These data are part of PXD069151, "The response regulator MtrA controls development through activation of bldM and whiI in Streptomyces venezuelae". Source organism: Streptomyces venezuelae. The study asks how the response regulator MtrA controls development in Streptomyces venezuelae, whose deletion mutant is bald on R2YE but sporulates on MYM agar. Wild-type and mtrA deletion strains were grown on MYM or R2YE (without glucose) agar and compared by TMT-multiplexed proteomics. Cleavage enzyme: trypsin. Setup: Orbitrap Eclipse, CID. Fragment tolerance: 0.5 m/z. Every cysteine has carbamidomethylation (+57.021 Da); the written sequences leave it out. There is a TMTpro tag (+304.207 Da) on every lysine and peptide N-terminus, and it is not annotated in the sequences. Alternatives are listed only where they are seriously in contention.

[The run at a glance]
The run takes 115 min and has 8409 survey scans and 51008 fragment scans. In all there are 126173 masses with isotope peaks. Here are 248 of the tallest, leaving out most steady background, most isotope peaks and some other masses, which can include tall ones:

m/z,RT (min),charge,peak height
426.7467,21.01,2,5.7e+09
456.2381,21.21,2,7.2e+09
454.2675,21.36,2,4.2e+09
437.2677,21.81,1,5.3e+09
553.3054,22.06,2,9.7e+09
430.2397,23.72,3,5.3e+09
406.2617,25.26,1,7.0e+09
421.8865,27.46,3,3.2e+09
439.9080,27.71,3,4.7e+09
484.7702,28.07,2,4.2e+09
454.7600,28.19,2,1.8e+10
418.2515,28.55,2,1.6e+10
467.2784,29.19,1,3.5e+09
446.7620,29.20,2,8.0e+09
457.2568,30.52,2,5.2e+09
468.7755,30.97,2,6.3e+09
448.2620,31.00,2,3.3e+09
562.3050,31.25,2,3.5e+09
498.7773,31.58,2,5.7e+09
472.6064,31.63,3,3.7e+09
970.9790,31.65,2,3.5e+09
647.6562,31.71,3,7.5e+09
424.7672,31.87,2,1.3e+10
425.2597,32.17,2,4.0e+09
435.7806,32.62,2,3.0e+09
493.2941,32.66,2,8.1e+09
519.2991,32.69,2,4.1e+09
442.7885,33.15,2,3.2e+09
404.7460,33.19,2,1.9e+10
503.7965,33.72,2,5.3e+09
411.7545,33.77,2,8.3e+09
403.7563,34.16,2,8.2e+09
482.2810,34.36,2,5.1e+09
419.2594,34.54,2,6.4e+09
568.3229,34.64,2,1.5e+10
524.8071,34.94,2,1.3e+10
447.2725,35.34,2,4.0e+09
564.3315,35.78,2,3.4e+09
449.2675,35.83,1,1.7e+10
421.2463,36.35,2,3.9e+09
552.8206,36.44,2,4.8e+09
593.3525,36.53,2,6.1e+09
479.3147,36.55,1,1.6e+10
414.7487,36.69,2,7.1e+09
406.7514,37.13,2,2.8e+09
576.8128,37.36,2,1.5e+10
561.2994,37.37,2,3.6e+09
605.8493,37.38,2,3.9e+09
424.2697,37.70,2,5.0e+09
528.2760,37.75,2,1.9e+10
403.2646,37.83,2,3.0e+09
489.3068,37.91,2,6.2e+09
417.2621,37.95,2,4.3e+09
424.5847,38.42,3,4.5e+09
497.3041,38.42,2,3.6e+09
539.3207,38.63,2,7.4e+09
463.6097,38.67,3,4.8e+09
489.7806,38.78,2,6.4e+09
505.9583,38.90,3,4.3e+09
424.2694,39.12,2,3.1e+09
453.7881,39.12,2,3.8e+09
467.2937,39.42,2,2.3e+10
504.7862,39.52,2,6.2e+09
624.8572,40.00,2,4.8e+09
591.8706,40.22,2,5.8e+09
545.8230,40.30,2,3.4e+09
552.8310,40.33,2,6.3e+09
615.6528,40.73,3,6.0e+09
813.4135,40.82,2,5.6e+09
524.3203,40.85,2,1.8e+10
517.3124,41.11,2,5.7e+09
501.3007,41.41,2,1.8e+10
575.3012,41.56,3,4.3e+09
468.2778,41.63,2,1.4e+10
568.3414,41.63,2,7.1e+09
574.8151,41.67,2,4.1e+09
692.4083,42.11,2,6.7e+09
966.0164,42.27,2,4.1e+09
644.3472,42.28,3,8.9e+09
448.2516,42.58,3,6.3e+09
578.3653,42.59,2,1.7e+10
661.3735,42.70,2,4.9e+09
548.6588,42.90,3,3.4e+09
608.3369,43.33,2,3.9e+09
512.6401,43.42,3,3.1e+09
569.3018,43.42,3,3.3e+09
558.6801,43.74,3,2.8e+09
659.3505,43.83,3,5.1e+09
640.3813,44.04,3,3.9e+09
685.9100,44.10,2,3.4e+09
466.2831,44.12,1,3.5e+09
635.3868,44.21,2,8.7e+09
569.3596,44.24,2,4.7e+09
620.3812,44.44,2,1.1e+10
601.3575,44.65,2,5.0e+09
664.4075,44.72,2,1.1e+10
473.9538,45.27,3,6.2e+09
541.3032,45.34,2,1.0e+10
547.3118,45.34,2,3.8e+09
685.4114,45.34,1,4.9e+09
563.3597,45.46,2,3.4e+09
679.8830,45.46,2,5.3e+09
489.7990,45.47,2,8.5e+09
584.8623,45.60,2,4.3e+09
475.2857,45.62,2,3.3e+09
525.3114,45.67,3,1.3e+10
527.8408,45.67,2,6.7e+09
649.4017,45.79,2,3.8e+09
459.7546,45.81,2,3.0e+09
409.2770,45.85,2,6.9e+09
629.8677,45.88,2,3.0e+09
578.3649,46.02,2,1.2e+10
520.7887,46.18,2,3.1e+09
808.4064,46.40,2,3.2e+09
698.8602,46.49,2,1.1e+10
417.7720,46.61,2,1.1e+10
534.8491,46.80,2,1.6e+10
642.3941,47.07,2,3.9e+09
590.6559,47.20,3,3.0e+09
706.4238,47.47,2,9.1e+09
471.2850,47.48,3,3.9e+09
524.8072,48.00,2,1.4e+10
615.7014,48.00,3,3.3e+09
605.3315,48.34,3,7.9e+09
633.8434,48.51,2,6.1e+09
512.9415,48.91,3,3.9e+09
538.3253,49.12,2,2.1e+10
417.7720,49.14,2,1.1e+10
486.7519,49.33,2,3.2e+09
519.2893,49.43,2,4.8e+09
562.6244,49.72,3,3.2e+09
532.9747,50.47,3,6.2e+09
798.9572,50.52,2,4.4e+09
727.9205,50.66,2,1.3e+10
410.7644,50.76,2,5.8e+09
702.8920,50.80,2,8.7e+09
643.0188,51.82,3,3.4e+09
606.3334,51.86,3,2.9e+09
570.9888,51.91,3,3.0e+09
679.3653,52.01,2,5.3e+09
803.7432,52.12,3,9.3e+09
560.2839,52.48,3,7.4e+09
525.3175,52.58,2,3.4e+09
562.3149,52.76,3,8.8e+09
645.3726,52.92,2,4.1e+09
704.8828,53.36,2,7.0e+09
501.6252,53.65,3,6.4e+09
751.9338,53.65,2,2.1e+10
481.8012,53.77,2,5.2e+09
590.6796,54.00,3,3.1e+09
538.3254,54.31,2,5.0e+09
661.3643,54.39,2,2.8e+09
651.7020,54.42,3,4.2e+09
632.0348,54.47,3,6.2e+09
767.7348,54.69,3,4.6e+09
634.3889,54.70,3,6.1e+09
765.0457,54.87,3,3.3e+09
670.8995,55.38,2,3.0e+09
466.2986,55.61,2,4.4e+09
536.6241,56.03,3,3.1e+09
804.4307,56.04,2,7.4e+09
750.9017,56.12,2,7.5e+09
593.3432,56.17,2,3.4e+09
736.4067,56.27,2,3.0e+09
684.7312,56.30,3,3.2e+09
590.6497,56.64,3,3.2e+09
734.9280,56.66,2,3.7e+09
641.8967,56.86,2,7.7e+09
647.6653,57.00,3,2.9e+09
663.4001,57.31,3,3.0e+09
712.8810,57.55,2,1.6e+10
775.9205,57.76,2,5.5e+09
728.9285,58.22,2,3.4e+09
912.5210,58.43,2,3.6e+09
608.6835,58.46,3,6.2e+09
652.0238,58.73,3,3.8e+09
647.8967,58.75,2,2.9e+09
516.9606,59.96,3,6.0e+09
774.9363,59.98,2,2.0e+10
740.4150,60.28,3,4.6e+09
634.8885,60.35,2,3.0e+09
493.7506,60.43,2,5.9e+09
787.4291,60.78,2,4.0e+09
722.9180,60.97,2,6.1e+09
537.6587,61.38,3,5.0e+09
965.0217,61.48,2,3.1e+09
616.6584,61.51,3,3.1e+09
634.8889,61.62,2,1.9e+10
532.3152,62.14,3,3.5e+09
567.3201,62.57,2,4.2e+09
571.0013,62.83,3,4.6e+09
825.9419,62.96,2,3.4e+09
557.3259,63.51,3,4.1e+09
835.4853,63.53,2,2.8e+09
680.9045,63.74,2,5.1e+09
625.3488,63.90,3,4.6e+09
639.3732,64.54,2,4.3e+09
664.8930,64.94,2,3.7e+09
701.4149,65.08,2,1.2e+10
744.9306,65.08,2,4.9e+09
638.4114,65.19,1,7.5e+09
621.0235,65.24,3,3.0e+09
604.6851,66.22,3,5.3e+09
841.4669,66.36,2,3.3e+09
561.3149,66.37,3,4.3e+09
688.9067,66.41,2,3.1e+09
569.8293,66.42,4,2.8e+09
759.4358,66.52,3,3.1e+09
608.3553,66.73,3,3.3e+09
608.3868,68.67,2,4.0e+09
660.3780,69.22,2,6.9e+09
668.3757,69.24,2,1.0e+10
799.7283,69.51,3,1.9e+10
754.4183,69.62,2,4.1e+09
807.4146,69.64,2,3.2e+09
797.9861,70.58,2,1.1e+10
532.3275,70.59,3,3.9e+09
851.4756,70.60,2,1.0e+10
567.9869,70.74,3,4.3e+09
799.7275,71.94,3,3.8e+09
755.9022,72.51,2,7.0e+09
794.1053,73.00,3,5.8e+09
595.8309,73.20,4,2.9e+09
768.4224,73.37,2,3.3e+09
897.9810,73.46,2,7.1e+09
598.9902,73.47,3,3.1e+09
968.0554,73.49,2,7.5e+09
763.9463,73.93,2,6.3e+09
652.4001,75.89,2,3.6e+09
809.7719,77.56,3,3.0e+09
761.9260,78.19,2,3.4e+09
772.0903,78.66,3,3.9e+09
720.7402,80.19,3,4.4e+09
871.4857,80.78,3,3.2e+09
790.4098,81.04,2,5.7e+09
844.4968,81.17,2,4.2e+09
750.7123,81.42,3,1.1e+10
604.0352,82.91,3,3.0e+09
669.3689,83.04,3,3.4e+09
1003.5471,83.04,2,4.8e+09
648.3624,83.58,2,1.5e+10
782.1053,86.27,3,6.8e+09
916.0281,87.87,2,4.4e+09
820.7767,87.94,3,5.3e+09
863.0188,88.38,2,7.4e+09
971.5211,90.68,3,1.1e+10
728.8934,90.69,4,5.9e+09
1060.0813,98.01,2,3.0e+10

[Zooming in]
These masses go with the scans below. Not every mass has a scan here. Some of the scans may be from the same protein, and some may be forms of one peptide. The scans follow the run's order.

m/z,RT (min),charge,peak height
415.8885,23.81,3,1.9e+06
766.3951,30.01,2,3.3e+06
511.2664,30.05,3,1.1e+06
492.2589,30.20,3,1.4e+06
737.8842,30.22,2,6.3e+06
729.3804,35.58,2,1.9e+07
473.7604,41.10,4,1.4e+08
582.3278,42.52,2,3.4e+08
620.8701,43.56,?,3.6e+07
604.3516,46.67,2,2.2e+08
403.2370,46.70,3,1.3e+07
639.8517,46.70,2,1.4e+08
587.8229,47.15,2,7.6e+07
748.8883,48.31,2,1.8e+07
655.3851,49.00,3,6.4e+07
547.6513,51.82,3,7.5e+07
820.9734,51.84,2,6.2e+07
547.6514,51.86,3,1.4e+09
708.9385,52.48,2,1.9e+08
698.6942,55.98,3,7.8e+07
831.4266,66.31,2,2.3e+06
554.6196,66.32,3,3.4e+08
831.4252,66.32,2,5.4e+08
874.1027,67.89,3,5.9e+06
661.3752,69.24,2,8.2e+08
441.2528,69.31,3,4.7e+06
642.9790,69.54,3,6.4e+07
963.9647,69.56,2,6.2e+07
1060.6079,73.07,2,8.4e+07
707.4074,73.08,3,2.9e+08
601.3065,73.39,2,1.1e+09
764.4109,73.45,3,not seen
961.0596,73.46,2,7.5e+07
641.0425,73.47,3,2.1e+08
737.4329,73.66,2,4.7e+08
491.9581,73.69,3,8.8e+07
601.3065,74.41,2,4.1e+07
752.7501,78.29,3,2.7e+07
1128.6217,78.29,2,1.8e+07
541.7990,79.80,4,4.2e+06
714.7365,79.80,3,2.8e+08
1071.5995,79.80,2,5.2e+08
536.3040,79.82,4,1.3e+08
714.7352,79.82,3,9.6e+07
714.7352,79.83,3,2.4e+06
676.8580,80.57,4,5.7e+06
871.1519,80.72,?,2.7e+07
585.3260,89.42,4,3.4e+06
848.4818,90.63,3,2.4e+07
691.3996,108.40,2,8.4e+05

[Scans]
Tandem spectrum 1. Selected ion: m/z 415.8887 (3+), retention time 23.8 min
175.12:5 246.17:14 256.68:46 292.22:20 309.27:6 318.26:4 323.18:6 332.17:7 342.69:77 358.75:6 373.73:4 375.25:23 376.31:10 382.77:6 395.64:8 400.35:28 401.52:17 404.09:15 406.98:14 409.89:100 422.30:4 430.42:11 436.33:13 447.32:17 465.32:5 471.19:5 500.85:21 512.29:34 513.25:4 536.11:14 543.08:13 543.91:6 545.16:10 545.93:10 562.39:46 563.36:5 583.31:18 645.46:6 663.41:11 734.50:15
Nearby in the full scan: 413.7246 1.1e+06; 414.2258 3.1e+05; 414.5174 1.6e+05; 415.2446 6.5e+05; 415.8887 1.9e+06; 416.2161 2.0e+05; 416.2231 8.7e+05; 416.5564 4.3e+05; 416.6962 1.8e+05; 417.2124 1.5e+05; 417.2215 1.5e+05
Candidate peptides:
* AADTAHEAR [confident, 99%]
Protein: Phosphoenolpyruvate-protein phosphotransferase (ptsP, A0A5P2B0R5)
Peak assignments:
ion	m/z
y1	175.12
y2	246.17
y4++	256.68
y5++	292.22
b4-H2O++	323.18
b4++	332.17
y6++	342.69
b5-H2O++	358.75
y3	375.25
y7++	400.35
parent-H2O+++	409.89
b2	447.32
b7++	500.85
y4	512.29
y4 isotope	513.25
b3	562.39
b3 isotope	563.36
y5	583.31
b4-H2O	645.46
b4	663.41
b5	734.50

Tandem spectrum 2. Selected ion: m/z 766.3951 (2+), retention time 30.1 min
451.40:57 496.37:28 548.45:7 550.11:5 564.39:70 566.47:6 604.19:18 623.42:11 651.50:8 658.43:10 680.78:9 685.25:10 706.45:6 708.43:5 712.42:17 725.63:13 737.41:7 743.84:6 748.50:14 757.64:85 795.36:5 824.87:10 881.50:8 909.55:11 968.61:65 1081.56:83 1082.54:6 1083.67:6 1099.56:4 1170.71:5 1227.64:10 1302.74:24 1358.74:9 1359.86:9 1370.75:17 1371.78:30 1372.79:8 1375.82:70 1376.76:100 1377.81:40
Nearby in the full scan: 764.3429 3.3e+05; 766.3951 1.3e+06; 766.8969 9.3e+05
Candidate peptides:
* GSDSGSNGDK [confident, 99%]
Protein: Glutamate-binding protein (DEJ46_10400, A0A5P2AML5)
Peak assignments:
ion	m/z
y1	451.40
y2-H2O	548.45
b3	564.39
y2	566.47
y3	623.42
b4	651.50
b5	708.43
y4	737.41
parent-H2O++	757.64
b6	795.36
b7	909.55
y7	968.61
b9	1081.56
b9 isotope	1082.54
y8	1083.67
y9	1170.71

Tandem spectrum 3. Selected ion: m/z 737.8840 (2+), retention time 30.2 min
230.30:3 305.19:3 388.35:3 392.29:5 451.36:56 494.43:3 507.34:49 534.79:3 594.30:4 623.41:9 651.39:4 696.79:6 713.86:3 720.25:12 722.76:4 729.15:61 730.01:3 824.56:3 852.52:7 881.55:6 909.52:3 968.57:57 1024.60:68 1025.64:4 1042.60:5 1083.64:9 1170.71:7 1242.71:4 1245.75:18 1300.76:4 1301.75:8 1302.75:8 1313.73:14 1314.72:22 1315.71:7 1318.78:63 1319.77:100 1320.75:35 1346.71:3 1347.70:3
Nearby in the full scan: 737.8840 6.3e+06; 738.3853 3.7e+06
Against scan 2, this peptide measures about 57.02 Da lighter. Recurring here: that scan's y1, y3, y7 and y8. Shifted by that mass: that scan's b3 to 507.34 (b2 here), b4 to 594.30 (b3 here), b5 to 651.39 (b4 here), b7 to 852.52 (b6 here), b9 to 1024.60 (b8 here).
Candidate peptides:
* SDSGSNGDK [confident, 99%]
Protein: Glutamate-binding protein (DEJ46_10400, A0A5P2AML5)
Peak assignments:
ion	m/z
b1	392.29
y1	451.36
b2	507.34
b3	594.30
y3	623.41
b4	651.39
parent-H2O++	729.15
b6	852.52
y6	881.55
b7	909.52
y7	968.57
b8	1024.60
b8 isotope	1025.64
y8	1083.64

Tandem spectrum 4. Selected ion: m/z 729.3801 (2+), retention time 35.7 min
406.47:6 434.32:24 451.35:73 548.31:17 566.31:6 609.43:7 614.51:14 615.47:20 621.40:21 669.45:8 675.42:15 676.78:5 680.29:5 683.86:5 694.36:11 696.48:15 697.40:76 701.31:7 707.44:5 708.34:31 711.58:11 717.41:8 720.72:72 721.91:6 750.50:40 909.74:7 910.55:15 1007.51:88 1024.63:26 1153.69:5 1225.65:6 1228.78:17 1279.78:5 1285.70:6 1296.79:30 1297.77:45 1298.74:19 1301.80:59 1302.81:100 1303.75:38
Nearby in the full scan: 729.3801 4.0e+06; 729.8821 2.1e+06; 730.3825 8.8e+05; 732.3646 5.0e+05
Candidate peptides:
* ENCPSDK [confident, 98%]
Protein: MarR family transcriptional regulator (DEJ46_23360, A0A5P2ATR4)
Peak assignments:
ion	m/z
b1	434.32
y1	451.35
b2	548.31
y2	566.31
a3	680.29
b3	708.34
parent-H2O++	720.72
y4	750.50
y5	910.55
b6	1007.51
y6	1024.63

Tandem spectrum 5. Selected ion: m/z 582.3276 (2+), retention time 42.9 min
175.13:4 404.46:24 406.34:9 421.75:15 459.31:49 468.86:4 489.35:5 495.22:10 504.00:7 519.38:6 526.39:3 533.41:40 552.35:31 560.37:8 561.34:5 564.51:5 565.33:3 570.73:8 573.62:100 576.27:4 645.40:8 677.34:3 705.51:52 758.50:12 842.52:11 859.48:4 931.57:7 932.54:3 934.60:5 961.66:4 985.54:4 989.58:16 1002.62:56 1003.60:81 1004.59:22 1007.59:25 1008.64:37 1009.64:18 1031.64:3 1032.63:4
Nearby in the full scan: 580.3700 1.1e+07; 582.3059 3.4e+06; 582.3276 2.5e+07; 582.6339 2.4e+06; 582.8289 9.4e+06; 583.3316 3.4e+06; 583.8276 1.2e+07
Candidate peptides:
* TIGEHFR [probable, 95%]
Protein: Cell division protein SepF (sepF, A0A5P2B9S3)
Peak assignments:
ion	m/z
y1	175.13
b1	406.34
b5++	421.75
y3	459.31
b2	519.38
parent-H2O++	573.62
y5	645.40
b4	705.51
y6	758.50
b5	842.52
a6	961.66
b6	989.58

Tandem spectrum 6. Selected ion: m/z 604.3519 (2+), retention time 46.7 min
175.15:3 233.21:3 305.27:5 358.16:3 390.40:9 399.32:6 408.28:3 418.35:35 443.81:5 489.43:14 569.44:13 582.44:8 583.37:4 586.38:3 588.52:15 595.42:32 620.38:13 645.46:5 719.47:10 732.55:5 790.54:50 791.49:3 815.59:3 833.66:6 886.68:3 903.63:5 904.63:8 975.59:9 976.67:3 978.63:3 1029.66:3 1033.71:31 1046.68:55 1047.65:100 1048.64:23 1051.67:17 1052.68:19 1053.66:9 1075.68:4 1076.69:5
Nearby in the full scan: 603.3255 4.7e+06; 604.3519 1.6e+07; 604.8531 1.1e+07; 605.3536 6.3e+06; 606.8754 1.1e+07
Candidate peptides:
* IAVGSTAER [confident, 99%]
Protein: Phosphoenolpyruvate-protein phosphotransferase (ptsP, A0A5P2B0R5)
Peak assignments:
ion	m/z
y1	175.15
a1	390.40
b1	418.35
b2	489.43
b3	588.52
parent-H2O++	595.42
y6	620.38
b4	645.46
y7	719.47
b5	732.55
y8	790.54
y8 isotope	791.49
b6-H2O	815.59
b6	833.66
b7-H2O	886.68
b7	904.63
b8	1033.71

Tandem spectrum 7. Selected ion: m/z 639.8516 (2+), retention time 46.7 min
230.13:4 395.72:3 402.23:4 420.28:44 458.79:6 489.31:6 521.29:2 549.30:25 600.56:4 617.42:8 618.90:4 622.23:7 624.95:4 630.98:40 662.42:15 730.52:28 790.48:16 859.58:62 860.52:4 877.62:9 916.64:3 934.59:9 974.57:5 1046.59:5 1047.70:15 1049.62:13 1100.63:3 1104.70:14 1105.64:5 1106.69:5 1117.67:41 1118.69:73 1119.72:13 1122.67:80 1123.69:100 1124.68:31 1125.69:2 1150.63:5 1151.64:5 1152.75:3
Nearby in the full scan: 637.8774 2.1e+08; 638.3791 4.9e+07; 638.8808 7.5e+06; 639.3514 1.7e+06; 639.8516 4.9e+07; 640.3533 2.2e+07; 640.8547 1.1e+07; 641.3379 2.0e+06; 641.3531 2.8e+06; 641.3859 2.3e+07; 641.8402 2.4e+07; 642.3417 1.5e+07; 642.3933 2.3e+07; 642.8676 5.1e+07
Candidate peptides:
* DEIQSGLGR [confident, 99%]
Protein: ornithine aminotransferase (rocD, A0A5P2D5C2)
Peak assignments:
ion	m/z
y4	402.23
b1	420.28
y5	489.31
a2	521.29
b2	549.30
y6	617.42
parent-H2O++	630.98
b3	662.42
y7	730.52
b4	790.48
y8	859.58
b5	877.62
b6-H2O	916.64
b6	934.59
b7	1047.70
b8	1104.70
b8 isotope	1105.64

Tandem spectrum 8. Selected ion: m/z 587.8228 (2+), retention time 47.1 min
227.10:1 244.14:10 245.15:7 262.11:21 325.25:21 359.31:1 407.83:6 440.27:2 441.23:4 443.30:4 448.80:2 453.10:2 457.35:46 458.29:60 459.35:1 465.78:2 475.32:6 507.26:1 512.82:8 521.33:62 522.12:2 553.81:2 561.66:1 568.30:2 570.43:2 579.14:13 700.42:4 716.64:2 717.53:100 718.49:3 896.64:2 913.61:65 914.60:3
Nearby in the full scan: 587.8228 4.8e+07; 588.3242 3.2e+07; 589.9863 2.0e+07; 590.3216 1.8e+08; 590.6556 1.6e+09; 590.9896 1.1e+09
Candidate peptides:
* GINQPVQD [likely, 75%]
Protein: Carbamoyl phosphate synthase small chain (carA, A0A5P2AYJ3), if the peptide is right
Peak assignments:
ion	m/z
y2-H2O	244.14
y2	262.11
y4-H2O	440.27
y4-NH3	441.23
b2-H2O	457.35
y4	458.29
y4 isotope	459.35
b2	475.32
y5-H2O	568.30
parent-H2O++	579.14
b4	717.53
b4 isotope	718.49
b6-NH3	896.64
b6	913.61
b6 isotope	914.60

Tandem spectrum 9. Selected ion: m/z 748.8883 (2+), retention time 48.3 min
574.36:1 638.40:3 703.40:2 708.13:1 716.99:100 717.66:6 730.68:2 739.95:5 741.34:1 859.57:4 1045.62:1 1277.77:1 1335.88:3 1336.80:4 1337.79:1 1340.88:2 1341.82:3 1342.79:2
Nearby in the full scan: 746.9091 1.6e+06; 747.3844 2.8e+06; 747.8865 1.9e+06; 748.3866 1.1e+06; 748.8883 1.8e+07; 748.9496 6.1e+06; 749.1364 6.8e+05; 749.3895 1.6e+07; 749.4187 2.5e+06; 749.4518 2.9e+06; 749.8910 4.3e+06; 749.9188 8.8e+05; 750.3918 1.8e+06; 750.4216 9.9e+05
Candidate peptides:
* M(+15.99)ADEIQSGLGR [likely, 80%]
Protein: ornithine aminotransferase (rocD, A0A5P2D5C2), if the peptide is right
Peak assignments:
ion	m/z
b3	638.40
parent-H2O++	739.95
y8	859.57

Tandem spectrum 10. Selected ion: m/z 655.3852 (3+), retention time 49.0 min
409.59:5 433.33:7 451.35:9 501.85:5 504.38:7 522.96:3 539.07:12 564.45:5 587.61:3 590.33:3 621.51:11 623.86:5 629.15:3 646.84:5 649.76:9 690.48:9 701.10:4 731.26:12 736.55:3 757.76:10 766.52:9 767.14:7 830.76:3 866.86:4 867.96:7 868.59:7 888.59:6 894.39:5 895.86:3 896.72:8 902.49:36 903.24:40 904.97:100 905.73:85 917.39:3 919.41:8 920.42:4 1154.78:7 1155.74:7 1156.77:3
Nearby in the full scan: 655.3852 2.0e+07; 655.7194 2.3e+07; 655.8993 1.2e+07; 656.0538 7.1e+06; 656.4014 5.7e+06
Candidate peptides:
* QAPSAERENLIK [probable, 85%]
Protein: Glutamate-binding protein (DEJ46_10400, A0A5P2AML5)
Peak assignments:
ion	m/z
y1	451.35
b2	504.38
b7++	522.96
y6++	539.07
y2	564.45
b8++	587.61
parent-H2O+++	649.76
b10++	701.10
y10++	731.26
b11++ or y11-H2O++	757.76
y11++	766.52
b6	888.59
b8-H2O	1155.74
b8-H2O isotope	1156.77

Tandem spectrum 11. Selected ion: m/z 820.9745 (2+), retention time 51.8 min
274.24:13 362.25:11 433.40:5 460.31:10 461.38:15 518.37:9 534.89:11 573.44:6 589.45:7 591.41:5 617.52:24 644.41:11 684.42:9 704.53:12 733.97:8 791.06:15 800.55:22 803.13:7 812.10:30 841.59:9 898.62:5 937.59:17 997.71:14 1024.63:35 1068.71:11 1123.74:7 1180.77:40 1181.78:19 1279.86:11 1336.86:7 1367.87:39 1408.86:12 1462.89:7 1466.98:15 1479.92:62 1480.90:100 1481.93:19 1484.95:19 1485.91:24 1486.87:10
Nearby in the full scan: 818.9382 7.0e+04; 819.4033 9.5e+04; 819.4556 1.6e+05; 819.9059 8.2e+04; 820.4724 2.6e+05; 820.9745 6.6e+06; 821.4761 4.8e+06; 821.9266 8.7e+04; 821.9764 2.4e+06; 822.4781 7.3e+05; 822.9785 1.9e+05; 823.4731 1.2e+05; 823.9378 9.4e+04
Candidate peptides:
* GVGVSHGVAIGEVR [confident, 99%]
Protein: Phosphoenolpyruvate-protein phosphotransferase (ptsP, A0A5P2B0R5)
Peak assignments:
ion	m/z
y2	274.24
b1	362.25
a2	433.40
y4	460.31
b2	461.38
b3	518.37
b9++	534.89
y5	573.44
a4	589.45
b4	617.52
y6	644.41
b12++	684.42
b5	704.53
b13++	733.97
y8	800.55
parent-H2O++	812.10
b6	841.59
b7	898.62
y9	937.59
b8	997.71
y10	1024.63
b9	1068.71
y11	1123.74
y12	1180.77
y13	1279.86
b12	1367.87
b13	1466.98

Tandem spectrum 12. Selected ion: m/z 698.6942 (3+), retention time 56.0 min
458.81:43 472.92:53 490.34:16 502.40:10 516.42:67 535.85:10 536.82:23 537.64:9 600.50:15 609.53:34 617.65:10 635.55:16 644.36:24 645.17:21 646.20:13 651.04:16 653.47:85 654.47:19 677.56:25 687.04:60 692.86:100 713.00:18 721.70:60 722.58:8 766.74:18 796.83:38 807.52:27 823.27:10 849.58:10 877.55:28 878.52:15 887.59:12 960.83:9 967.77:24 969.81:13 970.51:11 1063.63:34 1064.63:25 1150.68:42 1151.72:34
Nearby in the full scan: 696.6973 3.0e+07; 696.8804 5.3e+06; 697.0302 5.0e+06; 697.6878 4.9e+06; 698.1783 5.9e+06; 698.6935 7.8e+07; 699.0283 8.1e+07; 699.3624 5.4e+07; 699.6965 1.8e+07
Candidate peptides:
* NAYPGHSGETVNLQFR [confident, 99%]
Protein: Stress protein (DEJ46_13105, A0A5P2APK3)
Peak assignments:
ion	m/z
b6++	472.92
b2	490.34
b7++	516.42
b8-H2O++ or y14+++	535.85
b9-H2O++	600.50
b9++	609.53
y11-H2O++ or b3-H2O	635.55
y11++	644.36
b10-H2O++	651.04
b3	653.47
b3 isotope	654.47
y5	677.56
parent-H2O+++	692.86
y13++	721.70
b12++	766.74
b5	807.52
b13++	823.27
y7	877.55
y7 isotope	878.52
b15++	960.83
y9	1063.63
y9 isotope	1064.63
y10	1150.68
y10 isotope	1151.72

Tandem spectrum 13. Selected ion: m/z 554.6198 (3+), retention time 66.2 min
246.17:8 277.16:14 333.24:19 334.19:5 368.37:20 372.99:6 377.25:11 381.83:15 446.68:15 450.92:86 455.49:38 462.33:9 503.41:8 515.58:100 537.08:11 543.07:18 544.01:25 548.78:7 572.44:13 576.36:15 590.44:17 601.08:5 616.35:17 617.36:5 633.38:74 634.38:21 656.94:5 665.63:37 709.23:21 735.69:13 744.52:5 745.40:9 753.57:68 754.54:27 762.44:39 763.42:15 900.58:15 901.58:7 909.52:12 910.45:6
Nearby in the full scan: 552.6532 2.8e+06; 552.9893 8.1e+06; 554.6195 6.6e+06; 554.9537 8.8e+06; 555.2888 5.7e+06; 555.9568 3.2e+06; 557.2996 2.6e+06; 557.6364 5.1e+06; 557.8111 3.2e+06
Candidate peptides:
* VVSYFEGNESAR [confident, 99%]
Protein: Ribosomal RNA small subunit methyltransferase I (rsmI, A0A5P2B056)
Peak assignments:
ion	m/z
y2	246.17
y3	333.24
b4++	377.25
y7++	381.83
b5++	450.92
y8++	455.49
y4	462.33
b2	503.41
b6++	515.58
y9++	537.08
b7++	544.01
parent-H2O+++	548.78
b3-H2O	572.44
y5	576.36
b3	590.44
b8++	601.08
y6-NH3	616.35
y6-NH3 isotope	617.36
y6	633.38
y6 isotope	634.38
b9++	665.63
b10++	709.23
b11-H2O++	735.69
y7-NH3	745.40
b4	753.57
b4 isotope	754.54
y7	762.44
y7 isotope	763.42
b5	900.58
b5 isotope	901.58
y8	909.52
y8 isotope	910.45

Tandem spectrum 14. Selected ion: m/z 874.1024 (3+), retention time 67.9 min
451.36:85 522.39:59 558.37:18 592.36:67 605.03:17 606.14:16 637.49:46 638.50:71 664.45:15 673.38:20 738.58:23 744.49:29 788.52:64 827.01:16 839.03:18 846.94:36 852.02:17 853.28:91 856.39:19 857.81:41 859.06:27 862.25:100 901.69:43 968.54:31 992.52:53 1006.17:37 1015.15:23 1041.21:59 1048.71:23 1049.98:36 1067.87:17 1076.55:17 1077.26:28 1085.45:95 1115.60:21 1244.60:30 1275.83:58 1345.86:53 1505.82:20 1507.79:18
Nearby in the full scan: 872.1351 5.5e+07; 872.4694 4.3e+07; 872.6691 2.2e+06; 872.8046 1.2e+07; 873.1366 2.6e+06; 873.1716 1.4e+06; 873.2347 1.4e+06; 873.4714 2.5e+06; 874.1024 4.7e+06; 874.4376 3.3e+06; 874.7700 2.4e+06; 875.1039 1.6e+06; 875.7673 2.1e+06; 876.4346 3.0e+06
Candidate peptides:
* EGTPVIM(+15.99)NLTEM(+15.99)DDTDAK [confident, 99%]
Protein: Cell division protein SepF (sepF, A0A5P2B9S3)
Peak assignments:
ion	m/z
y1	451.36
y2	522.39
y7++	558.37
b3	592.36
y3	637.49
b9++	638.50
y9-H2O++	664.45
y9++	673.38
y4	738.58
b11-H2O++	744.49
b5	788.52
b12++	827.01
b6	901.69
y6	968.54
b15++	992.52
y15++	1015.15
b16-H2O++	1041.21
b7	1048.71
b16++	1049.98
b17-H2O++	1076.55
b17++	1085.45
y7	1115.60
y8	1244.60
b9	1275.83
b11	1505.82

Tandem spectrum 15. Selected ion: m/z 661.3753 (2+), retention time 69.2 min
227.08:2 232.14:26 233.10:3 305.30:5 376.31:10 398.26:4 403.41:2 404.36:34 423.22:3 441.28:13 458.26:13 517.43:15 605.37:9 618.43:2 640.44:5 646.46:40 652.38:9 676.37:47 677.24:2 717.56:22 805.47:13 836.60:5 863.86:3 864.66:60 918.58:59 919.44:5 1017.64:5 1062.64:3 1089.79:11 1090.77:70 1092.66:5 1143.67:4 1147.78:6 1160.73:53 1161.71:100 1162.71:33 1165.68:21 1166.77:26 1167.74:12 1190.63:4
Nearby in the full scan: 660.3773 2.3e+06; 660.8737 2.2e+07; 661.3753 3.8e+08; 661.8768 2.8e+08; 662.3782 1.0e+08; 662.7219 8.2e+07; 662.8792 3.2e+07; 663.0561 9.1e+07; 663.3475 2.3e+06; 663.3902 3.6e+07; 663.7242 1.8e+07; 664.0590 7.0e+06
Candidate peptides:
* VLEAFPEGR [confident, 99%]
Protein: Phosphoenolpyruvate-protein phosphotransferase (ptsP, A0A5P2B0R5)
Peak assignments:
ion	m/z
y2	232.14
a1	376.31
b1	404.36
y4-NH3	441.28
y4	458.26
b2	517.43
y5	605.37
a3	618.43
b3	646.46
parent-H2O++	652.38
y6	676.37
y6 isotope	677.24
b4	717.56
y7	805.47
a5	836.60
b5	864.66
y8	918.58
y8 isotope	919.44
a7	1062.64
b7	1090.77
b8	1147.78

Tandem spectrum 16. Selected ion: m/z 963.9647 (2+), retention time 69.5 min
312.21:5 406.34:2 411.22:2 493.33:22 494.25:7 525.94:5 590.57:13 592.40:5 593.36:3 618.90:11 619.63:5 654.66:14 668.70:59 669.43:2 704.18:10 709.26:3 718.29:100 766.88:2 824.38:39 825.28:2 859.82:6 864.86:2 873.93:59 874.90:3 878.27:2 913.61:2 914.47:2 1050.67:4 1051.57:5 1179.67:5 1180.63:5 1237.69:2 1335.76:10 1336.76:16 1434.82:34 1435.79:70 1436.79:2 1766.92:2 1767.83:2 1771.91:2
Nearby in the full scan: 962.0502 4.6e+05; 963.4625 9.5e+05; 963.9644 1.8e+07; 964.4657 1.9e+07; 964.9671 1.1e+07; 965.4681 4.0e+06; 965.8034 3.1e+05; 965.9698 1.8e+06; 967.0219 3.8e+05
Candidate peptides:
* TFACEHEGVVPDVY [confident, 99%]
Protein: ornithine aminotransferase (rocD, A0A5P2D5C2)
Peak assignments:
ion	m/z
b1	406.34
y4	493.33
y4 isotope	494.25
b7++	590.57
y5	592.40
b8++	618.90
b9++	668.70
b10++	718.29
b12++	824.38
b5	913.61
b6	1050.67
b7	1179.67
b7 isotope	1180.63
b9	1335.76
b10	1434.82

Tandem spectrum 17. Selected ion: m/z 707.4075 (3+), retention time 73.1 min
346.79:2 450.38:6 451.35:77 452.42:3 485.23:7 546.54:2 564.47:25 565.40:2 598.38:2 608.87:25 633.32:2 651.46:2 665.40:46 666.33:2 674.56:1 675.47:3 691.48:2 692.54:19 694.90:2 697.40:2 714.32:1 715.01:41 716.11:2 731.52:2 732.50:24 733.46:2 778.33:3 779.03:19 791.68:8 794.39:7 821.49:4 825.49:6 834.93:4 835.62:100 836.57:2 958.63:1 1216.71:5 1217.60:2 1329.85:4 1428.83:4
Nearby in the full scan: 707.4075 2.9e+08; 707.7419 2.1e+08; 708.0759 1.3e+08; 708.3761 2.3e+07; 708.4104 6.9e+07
Candidate peptides:
* QAEVPEEEIVQIK [confident, 99%]
Protein: Transcription termination/antitermination protein NusG (nusG, A0A5P2AW47)
Peak assignments:
ion	m/z
y3++	346.79
y1	451.35
y1 isotope	452.42
y2	564.47
y2 isotope	565.40
b8++	608.87
b9++	665.40
y3-NH3	675.47
y3	692.54
b10++	715.01
b4	732.50
b4 isotope	733.46
b11++	779.03
y4	791.68
b12++	835.62
b6	958.63
b8	1216.71
b8 isotope	1217.60
b9	1329.85
b10	1428.83

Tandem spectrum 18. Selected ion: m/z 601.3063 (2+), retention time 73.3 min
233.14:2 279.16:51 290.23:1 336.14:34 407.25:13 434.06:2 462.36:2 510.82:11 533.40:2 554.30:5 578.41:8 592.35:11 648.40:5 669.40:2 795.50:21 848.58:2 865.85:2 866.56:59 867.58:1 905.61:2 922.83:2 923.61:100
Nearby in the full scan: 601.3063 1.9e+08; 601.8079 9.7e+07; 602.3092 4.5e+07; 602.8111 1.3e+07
Candidate peptides:
* EVDFAGPY [confident, 99%]
Protein: Glutamate-binding protein (DEJ46_10400, A0A5P2AML5)
Peak assignments:
ion	m/z
y2	279.16
y3	336.14
y4	407.25
b2	533.40
y5	554.30
parent-H2O++	592.35
b3	648.40
b4	795.50
b5-H2O	848.58
b5	866.56
b5 isotope	867.58
b6-H2O	905.61
b6	923.61

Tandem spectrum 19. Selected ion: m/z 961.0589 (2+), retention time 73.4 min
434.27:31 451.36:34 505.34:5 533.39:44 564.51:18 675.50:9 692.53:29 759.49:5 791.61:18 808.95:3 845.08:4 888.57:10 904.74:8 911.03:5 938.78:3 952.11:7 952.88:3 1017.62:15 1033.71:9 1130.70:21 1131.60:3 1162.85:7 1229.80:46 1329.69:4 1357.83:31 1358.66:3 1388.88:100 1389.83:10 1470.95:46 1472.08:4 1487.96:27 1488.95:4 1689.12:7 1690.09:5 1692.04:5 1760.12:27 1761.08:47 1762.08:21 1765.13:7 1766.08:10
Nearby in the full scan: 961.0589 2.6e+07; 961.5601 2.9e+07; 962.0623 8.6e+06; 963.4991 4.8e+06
Compared with scan 17, the neutral mass is about 199.10 Da lighter. Shared peaks include scan 17's y1, y2, y3 and y4. Moved by the same mass: that scan's b4 to 533.39 (b2 here), b6 to 759.49 (b4 here), b8 to 1017.62 (b6 here), b9 to 1130.70 (b7 here), b10 to 1229.80 (b8 here).
Candidate peptides:
* EVPEEEIVQIK [confident, 99%]
Protein: Transcription termination/antitermination protein NusG (nusG, A0A5P2AW47)
Peak assignments:
ion	m/z
b1	434.27
y1	451.36
a2	505.34
b2	533.39
y2	564.51
y3-NH3	675.50
y3	692.53
b4	759.49
y4	791.61
b5	888.57
y5	904.74
parent-H2O++	952.11
b6	1017.62
y6	1033.71
b7	1130.70
b7 isotope	1131.60
y7	1162.85
b8	1229.80
b9	1357.83
b9 isotope	1358.66
y9	1388.88
y9 isotope	1389.83
b10	1470.95
b10 isotope	1472.08
y10	1487.96
y10 isotope	1488.95

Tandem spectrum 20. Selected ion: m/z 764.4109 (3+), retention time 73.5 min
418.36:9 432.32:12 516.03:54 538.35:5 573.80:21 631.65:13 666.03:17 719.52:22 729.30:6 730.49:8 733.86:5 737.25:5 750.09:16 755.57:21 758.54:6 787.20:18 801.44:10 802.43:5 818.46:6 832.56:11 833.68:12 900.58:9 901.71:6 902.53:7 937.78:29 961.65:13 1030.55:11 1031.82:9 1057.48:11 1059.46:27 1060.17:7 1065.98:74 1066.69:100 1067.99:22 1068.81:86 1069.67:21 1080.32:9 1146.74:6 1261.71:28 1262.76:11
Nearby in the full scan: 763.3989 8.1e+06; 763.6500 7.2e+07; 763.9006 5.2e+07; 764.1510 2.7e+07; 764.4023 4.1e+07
Candidate peptides:
* LATELENADIVAAEDTRR [confident, 99%]
Protein: Ribosomal RNA small subunit methyltransferase I (rsmI, A0A5P2B056)
Peak assignments:
ion	m/z
b1	418.36
y3	432.32
y9++	516.03
b7++	538.35
y10++ or b8++	573.80
b9++	631.65
y12++	666.03
b4	719.52
y13++ or y6-NH3	730.49
parent-H2O+++	758.54
y14++	787.20
y7-NH3	801.44
y7-NH3 isotope	802.43
y7	818.46
b5	832.56
y8-NH3	900.58
y8-NH3 isotope	901.71
y17++	937.78
b6	961.65
y9	1030.55
b17++	1059.46
b8	1146.74
b9	1261.71
b9 isotope	1262.76

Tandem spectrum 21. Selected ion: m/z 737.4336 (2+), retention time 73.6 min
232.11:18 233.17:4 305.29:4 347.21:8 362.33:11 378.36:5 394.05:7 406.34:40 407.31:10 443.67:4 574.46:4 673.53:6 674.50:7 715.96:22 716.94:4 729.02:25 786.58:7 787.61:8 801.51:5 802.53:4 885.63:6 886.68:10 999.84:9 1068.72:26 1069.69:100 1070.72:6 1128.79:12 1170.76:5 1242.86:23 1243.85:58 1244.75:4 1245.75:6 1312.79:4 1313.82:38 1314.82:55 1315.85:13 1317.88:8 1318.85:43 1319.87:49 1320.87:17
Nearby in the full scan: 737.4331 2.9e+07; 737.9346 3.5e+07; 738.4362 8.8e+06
Candidate peptides:
* TPAVLVLEDGR [confident, 99%]
Protein: Carbamoyl phosphate synthase small chain (carA, A0A5P2AYJ3)
Peak assignments:
ion	m/z
y2	232.11
y3	347.21
a1	378.36
b1	406.34
b1 isotope	407.31
b3	574.46
b4	673.53
b5	786.58
y7	801.51
b6	885.63
y10	1068.72
b9	1242.86

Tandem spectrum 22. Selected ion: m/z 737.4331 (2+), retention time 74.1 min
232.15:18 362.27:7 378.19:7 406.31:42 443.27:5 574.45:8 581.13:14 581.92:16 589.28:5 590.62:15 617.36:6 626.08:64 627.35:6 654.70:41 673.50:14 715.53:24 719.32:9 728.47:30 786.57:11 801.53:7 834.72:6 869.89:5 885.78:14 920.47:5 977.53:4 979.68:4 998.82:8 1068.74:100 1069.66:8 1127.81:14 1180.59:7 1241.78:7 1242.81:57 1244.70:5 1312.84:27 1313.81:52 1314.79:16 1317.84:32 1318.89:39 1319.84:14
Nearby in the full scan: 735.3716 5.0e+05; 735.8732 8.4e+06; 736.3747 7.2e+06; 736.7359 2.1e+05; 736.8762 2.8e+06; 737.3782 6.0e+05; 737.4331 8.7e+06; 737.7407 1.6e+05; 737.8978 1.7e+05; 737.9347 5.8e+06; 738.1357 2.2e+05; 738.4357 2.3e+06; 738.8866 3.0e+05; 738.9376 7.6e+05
The same precursor as scan 21. Recurring here: scan 21's b3, b4, b5, b6, b9, y2, y7 and y10.
Candidate peptides:
* TPAVLVLEDGR [confident, 99%]
Protein: Carbamoyl phosphate synthase small chain (carA, A0A5P2AYJ3)
Peak assignments:
ion	m/z
y2	232.15
b1	406.31
b3	574.45
y5	589.28
b4	673.50
parent-H2O++	728.47
b5	786.57
y7	801.53
b6	885.78
b7	998.82
y10	1068.74
y10 isotope	1069.66
b8	1127.81
b9	1242.81

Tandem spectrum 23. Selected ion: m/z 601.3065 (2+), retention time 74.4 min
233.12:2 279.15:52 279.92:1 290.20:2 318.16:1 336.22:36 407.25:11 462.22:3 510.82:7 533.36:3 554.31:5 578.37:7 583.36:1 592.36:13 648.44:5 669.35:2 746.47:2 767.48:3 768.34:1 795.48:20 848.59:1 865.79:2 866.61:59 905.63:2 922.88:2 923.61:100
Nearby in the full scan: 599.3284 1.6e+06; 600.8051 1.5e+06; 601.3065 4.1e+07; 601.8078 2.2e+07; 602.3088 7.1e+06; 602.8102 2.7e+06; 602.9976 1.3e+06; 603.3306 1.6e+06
The same precursor as scan 18. Shared peaks include scan 18's b3, b4, b5, b6, y2, y3, y4 and y5.
Candidate peptides:
* EVDFAGPY [confident, 99%]
Protein: Glutamate-binding protein (DEJ46_10400, A0A5P2AML5)
Peak assignments:
ion	m/z
y2	279.15
y3-H2O	318.16
y3	336.22
y4	407.25
b2	533.36
y5	554.31
parent-H2O++	592.36
b3	648.44
y6	669.35
a4	767.48
b4	795.48
b5	866.61
b6	923.61

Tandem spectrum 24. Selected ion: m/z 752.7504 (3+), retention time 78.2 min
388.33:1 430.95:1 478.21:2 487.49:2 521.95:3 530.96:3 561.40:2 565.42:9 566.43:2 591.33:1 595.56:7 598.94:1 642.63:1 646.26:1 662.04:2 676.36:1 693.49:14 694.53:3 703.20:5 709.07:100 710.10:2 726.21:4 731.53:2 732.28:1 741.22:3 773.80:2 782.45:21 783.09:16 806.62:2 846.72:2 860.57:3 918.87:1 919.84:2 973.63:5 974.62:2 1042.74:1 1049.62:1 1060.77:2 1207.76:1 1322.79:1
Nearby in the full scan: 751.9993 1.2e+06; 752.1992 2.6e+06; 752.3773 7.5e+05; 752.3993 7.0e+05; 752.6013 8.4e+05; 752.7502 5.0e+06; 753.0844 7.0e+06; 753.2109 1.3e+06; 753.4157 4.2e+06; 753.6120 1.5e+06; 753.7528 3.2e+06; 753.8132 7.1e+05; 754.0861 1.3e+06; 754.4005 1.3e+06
Candidate peptides:
* ETPVELSFDQIQKN [probable, 90%]
Protein: Transcription termination/antitermination protein NusG (nusG, A0A5P2AW47)
Peak assignments:
ion	m/z
b6++	487.49
b7-H2O++	521.95
b7++	530.96
y2	565.42
y2 isotope	566.43
b8-H2O++	595.56
b9++	662.04
y3	693.49
y3 isotope	694.53
b13+++	709.07
b10++	726.21
b4	731.53
b11++	782.45
y4	806.62
b5	860.57
b6	973.63
b6 isotope	974.62
b7	1060.77
b8	1207.76
b9	1322.79

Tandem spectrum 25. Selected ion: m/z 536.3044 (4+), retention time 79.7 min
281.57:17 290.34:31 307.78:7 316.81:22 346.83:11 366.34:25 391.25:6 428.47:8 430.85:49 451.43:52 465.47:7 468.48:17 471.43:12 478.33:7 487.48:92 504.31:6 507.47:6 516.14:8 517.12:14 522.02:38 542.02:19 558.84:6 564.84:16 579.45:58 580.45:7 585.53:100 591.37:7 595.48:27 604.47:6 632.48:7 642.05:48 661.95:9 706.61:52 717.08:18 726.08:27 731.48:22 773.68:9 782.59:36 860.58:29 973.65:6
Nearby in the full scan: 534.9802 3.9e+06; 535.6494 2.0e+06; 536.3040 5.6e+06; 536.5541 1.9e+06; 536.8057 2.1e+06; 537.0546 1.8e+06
Compared with scan 24, the neutral mass is about 114.04 Da lighter. The peaks in common include that scan's b4, b5, b6, b6++, b9++, b10++ and b11++. Moved by the same mass: scan 24's y2 to 451.43 (y1 here), y3 to 579.45 (y2 here).
Candidate peptides:
* ETPVELSFDQIQK [confident, 99%]
Protein: Transcription termination/antitermination protein NusG (nusG, A0A5P2AW47)
Peak assignments:
ion	m/z
y2++	290.34
b3++	316.81
y3++	346.83
b4++	366.34
b5++	430.85
y1	451.43
y5++	468.48
b6-H2O++	478.33
b6++	487.48
a2	507.47
b7-H2O++	522.02
y6++	542.02
y2	579.45
y2 isotope	580.45
y7++	585.53
b8-H2O++	595.48
b3	632.48
y8++	642.05
b9++	661.95
y9++	706.61
b10-H2O++	717.08
b10++	726.08
b4	731.48
b11-H2O++	773.68
b11++	782.59
b5	860.58
b6	973.65

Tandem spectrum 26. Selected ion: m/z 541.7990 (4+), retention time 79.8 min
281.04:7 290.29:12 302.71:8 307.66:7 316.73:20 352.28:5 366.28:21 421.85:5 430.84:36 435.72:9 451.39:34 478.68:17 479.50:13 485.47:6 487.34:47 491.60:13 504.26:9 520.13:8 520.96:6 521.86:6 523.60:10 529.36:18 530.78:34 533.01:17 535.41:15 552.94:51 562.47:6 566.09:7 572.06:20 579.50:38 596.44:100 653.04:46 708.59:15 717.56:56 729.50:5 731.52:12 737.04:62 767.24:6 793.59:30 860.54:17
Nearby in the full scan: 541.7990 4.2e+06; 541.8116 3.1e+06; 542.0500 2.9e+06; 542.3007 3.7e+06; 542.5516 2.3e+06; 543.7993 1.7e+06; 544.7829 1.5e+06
Compared with scan 25, this peptide measures about 21.98 Da heavier. The peaks in common include that scan's b4, b4++, b5, b5++, b6++, y1, y2 and y2++. Moved by the same mass, divided by the ion's charge: scan 25's b10++ to 737.04, b11++ to 793.59, y6++ to 552.94, y7++ to 596.44, y8++ to 653.04.
Candidate peptides:
* ETPVELSFDQIQK with a sodium ion in place of a proton (+21.982 Da); the site is not settled [probable, 90%]
Protein: Transcription termination/antitermination protein NusG (nusG, A0A5P2AW47)
Peak assignments:
ion	m/z
y2++	290.29
b3++	316.73
b4++	366.28
b5++	430.84
y1	451.39
b6++	487.34
b7-H2O++	521.86
b7++	530.78
b2	535.41
y6++	552.94
y2-NH3	562.47
y2	579.50
y7++	596.44
y8++	653.04
y9-H2O++	708.59
y9++	717.56
b4	731.52
b10++	737.04
y10++	767.24
b11++	793.59
b5	860.54

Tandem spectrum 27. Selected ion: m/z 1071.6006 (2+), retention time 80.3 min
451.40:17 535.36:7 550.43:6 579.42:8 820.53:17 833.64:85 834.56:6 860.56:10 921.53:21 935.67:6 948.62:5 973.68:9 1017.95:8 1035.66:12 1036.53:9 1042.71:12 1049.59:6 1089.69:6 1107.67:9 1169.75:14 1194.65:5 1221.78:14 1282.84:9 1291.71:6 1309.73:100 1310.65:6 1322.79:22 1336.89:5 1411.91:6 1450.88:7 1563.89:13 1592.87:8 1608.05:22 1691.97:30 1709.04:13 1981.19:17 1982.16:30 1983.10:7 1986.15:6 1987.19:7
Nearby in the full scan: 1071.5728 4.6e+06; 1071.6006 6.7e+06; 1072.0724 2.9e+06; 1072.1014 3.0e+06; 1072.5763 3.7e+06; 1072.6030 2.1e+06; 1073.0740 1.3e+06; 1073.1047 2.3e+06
The same neutral mass as scan 25, in a different charge state. Shared peaks include scan 25's b5, b6, y1 and y2.
Candidate peptides:
* ETPVELSFDQIQK [confident, 99%]
Protein: Transcription termination/antitermination protein NusG (nusG, A0A5P2AW47)
Peak assignments:
ion	m/z
y1	451.40
b2	535.36
y2	579.42
y4	820.53
b5	860.56
y5	935.67
b6	973.68
b7-H2O	1042.71
y7	1169.75
y8	1282.84
b9	1322.79
y9	1411.91
b10	1450.88
b11	1563.89
y11	1608.05
b12	1691.97
y12	1709.04

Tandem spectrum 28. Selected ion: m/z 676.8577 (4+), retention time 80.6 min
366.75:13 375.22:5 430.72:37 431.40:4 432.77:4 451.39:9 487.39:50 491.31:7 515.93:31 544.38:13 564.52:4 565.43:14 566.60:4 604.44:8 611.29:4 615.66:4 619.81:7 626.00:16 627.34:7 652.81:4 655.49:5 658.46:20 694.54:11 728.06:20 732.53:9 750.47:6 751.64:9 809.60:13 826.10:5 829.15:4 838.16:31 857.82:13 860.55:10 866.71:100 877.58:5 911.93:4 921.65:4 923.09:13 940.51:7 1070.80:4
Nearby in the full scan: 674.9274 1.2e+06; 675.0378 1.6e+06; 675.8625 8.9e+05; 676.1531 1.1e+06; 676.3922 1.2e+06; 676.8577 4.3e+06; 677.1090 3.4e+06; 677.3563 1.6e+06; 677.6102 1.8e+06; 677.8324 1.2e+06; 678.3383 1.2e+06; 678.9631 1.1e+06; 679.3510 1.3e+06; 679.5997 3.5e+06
Candidate peptides:
* ADLQQLGGYSECLTGLENK [confident, 99%]
Protein: Glutamate-binding protein (DEJ46_10400, A0A5P2AML5)
Peak assignments:
ion	m/z
b4++	366.75
b5++	430.72
y5++	432.77
y1	451.39
b6++	487.39
b2	491.31
b7++	515.93
b8++	544.38
y2	565.43
y2 isotope	566.60
b3	604.44
y8++	619.81
b9++	626.00
y3	694.54
y10++	728.06
b4	732.53
y11++	809.60
y12-H2O++	829.15
y12++	838.16
b5	860.55
y13++	866.71
y14++	923.09
b15-H2O++	940.51

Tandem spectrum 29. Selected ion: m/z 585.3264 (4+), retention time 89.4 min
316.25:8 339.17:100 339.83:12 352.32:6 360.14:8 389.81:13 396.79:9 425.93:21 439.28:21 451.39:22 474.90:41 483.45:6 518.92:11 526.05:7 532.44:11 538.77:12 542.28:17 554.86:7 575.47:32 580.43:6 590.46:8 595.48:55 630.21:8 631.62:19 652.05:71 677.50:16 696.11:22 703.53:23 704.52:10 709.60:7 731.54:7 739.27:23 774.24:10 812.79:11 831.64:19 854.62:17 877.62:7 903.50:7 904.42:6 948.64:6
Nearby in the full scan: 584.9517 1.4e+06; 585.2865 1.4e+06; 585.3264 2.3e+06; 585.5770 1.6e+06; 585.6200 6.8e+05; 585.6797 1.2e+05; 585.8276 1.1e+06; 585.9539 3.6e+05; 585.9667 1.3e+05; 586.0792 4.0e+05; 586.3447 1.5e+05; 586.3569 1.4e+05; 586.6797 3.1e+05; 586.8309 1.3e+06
Candidate peptides:
* NLVM(+15.99)VAQLIDDEPEK [confident, 99%]
Protein: Tetratricopeptide repeat protein (DEJ46_30910, A0A5P2B1I1)
Peak assignments:
ion	m/z
y3++	339.17
y1	451.39
b6++	474.90
y6++	518.92
b2	532.44
b7++	538.77
y7++	575.47
y2	580.43
b8++	595.48
b3	631.62
b9++	652.05
y3	677.50
y9++	696.11
b10++	709.60
y10++	731.54
b12++	831.64
y12++	854.62
b5	877.62
y5-H2O	903.50
b6	948.64

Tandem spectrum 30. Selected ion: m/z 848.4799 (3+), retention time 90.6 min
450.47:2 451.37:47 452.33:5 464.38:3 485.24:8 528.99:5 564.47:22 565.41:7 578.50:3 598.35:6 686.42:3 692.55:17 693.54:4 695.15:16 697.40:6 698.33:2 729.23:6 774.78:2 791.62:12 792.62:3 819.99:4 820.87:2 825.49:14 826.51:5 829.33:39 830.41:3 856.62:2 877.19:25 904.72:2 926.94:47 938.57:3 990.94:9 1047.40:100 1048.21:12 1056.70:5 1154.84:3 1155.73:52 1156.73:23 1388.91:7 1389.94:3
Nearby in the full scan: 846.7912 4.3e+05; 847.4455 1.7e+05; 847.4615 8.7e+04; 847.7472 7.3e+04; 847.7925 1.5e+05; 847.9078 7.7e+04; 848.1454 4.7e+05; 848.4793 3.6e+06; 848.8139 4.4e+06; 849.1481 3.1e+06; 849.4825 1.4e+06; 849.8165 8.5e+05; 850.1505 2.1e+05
Relative to scan 17, this peptide measures about 423.22 Da heavier. Shared peaks include that scan's y1, y2, y3 and y4. Shifted by that mass, divided by the ion's charge: that scan's b4 to 1155.73 (b7 here), b9++ to 877.19 (b12++ here), b10++ to 926.94 (b13++ here), b11++ to 990.94 (b14++ here), b12++ to 1047.40 (b15++ here).
Candidate peptides:
* FIYQAEVPEEEIVQIK [confident, 99%]
Protein: Transcription termination/antitermination protein NusG (nusG, A0A5P2AW47)
Peak assignments:
ion	m/z
y1	451.37
y2	564.47
y3	692.55
y3 isotope	693.54
y9++	695.15
y4	791.62
y4 isotope	792.62
b4	856.62
b12++	877.19
y5	904.72
b13++	926.94
b14++	990.94
b15++	1047.40
b6	1056.70
b7	1155.73
b7 isotope	1156.73
y9	1388.91
y9 isotope	1389.94

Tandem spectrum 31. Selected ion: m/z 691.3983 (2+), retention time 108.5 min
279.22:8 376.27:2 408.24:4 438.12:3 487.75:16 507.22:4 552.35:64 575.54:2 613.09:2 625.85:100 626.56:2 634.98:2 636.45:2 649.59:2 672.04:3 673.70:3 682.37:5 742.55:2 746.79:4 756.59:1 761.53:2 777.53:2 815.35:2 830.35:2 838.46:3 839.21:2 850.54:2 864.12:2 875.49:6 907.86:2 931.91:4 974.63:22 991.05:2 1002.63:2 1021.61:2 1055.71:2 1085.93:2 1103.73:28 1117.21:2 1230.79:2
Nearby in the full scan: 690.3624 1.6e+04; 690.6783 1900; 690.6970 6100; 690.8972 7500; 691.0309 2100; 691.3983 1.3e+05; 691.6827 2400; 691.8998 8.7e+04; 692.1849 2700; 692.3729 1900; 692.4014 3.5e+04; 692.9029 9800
Candidate peptides:
* SILQEVEFL [confident, 99%]
Protein: Phosphoenolpyruvate-protein phosphotransferase (ptsP, A0A5P2B0R5)
Peak assignments:
ion	m/z
y2	279.22
y3	408.24
y4	507.22
y5	636.45
parent-H2O++	682.37
b5	875.49
b6	974.63
b7	1103.73

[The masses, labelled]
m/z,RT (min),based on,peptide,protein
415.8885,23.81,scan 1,AADTAHEAR,ptsP
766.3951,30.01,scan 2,GSDSGSNGDK,Glutamate-binding protein (A0A5P2AML5)
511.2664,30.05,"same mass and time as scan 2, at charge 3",GSDSGSNGDK,Glutamate-binding protein (A0A5P2AML5)
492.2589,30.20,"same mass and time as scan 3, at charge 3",SDSGSNGDK,Glutamate-binding protein (A0A5P2AML5)
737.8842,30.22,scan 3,SDSGSNGDK,Glutamate-binding protein (A0A5P2AML5)
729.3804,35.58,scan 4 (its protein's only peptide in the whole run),ENCPSDK,MarR family transcriptional regulator (A0A5P2ATR4) (rests on one peptide)
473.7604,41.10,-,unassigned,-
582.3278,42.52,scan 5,TIGEHFR,sepF
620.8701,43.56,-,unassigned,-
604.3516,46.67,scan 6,IAVGSTAER,ptsP
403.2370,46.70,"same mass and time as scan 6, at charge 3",IAVGSTAER,ptsP
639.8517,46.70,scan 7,DEIQSGLGR,rocD
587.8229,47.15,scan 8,GINQPVQD (uncertain),"carA, if the peptide is right"
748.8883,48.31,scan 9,M(+15.99)ADEIQSGLGR (uncertain),"rocD, if the peptide is right"
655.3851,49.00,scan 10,QAPSAERENLIK,Glutamate-binding protein (A0A5P2AML5)
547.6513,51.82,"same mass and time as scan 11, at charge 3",GVGVSHGVAIGEVR,ptsP
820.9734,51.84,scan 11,GVGVSHGVAIGEVR,ptsP
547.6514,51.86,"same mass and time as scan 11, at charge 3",GVGVSHGVAIGEVR,ptsP
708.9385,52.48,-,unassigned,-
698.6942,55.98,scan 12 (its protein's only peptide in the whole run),NAYPGHSGETVNLQFR,Stress protein (A0A5P2APK3) (rests on one peptide)
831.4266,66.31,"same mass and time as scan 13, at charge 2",VVSYFEGNESAR,rsmI
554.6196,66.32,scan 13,VVSYFEGNESAR,rsmI
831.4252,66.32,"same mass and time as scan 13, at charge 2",VVSYFEGNESAR,rsmI
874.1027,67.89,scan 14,EGTPVIM(+15.99)NLTEM(+15.99)DDTDAK,sepF
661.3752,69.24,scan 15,VLEAFPEGR,ptsP
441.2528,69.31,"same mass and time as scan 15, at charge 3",VLEAFPEGR,ptsP
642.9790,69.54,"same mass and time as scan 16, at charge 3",TFACEHEGVVPDVY,rocD
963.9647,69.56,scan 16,TFACEHEGVVPDVY,rocD
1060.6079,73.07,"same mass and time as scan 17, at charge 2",QAEVPEEEIVQIK,nusG
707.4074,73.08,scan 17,QAEVPEEEIVQIK,nusG
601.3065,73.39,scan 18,EVDFAGPY,Glutamate-binding protein (A0A5P2AML5)
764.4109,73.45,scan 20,LATELENADIVAAEDTRR,rsmI
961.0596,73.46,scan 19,EVPEEEIVQIK,nusG
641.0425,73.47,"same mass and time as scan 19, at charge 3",EVPEEEIVQIK,nusG
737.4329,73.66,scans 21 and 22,TPAVLVLEDGR,carA
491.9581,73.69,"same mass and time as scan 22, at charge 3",TPAVLVLEDGR,carA
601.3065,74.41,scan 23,EVDFAGPY,Glutamate-binding protein (A0A5P2AML5)
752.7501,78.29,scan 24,ETPVELSFDQIQKN,nusG
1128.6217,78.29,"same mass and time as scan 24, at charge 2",ETPVELSFDQIQKN,nusG
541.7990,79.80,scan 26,ETPVELSFDQIQK with a sodium ion in place of a proton (+21.982 Da); the site is not settled,nusG
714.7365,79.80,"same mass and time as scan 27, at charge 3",ETPVELSFDQIQK,nusG
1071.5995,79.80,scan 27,ETPVELSFDQIQK,nusG
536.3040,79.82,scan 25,ETPVELSFDQIQK,nusG
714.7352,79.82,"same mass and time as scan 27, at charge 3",ETPVELSFDQIQK,nusG
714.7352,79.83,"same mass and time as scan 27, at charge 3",ETPVELSFDQIQK,nusG
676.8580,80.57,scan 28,ADLQQLGGYSECLTGLENK,Glutamate-binding protein (A0A5P2AML5)
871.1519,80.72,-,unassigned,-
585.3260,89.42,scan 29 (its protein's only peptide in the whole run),NLVM(+15.99)VAQLIDDEPEK,Tetratricopeptide repeat protein (A0A5P2B1I1) (rests on one peptide)
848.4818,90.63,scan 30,FIYQAEVPEEEIVQIK,nusG
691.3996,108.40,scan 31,SILQEVEFL,ptsP

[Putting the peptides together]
- Scans 1, 6, 11, 15 and 31: 5 peptides of Phosphoenolpyruvate-protein phosphotransferase (ptsP, A0A5P2B0R5). These scans cover residues 7-20, 92-100, 313-321, 425-433 and 538-546 of its 556 residues.
- Scans 2, 3, 10, 18, 23 and 28: 5 peptides of Glutamate-binding protein (DEJ46_10400, A0A5P2AML5). These scans cover residues 26-35, 82-93, 113-120 and 167-185 of its 273 residues.
- Scans 5 and 14: 2 peptides of Cell division protein SepF (sepF, A0A5P2B9S3). These scans cover residues 136-160 of its 211 residues.
- Scans 7 and 16: 2 peptides of ornithine aminotransferase (rocD, A0A5P2D5C2). These scans cover residues 226-234 and 238-251 of its 401 residues. Scan 9 may belong here too.
- Scans 13 and 20: 2 peptides of Ribosomal RNA small subunit methyltransferase I (rsmI, A0A5P2B056). These scans cover residues 22-39 and 55-66 of its 283 residues.
- Scans 17, 19, 24, 25, 26, 27 and 30: 5 peptides of Transcription termination/antitermination protein NusG (nusG, A0A5P2AW47). These scans cover residues 143-158 and 288-301 of its 301 residues.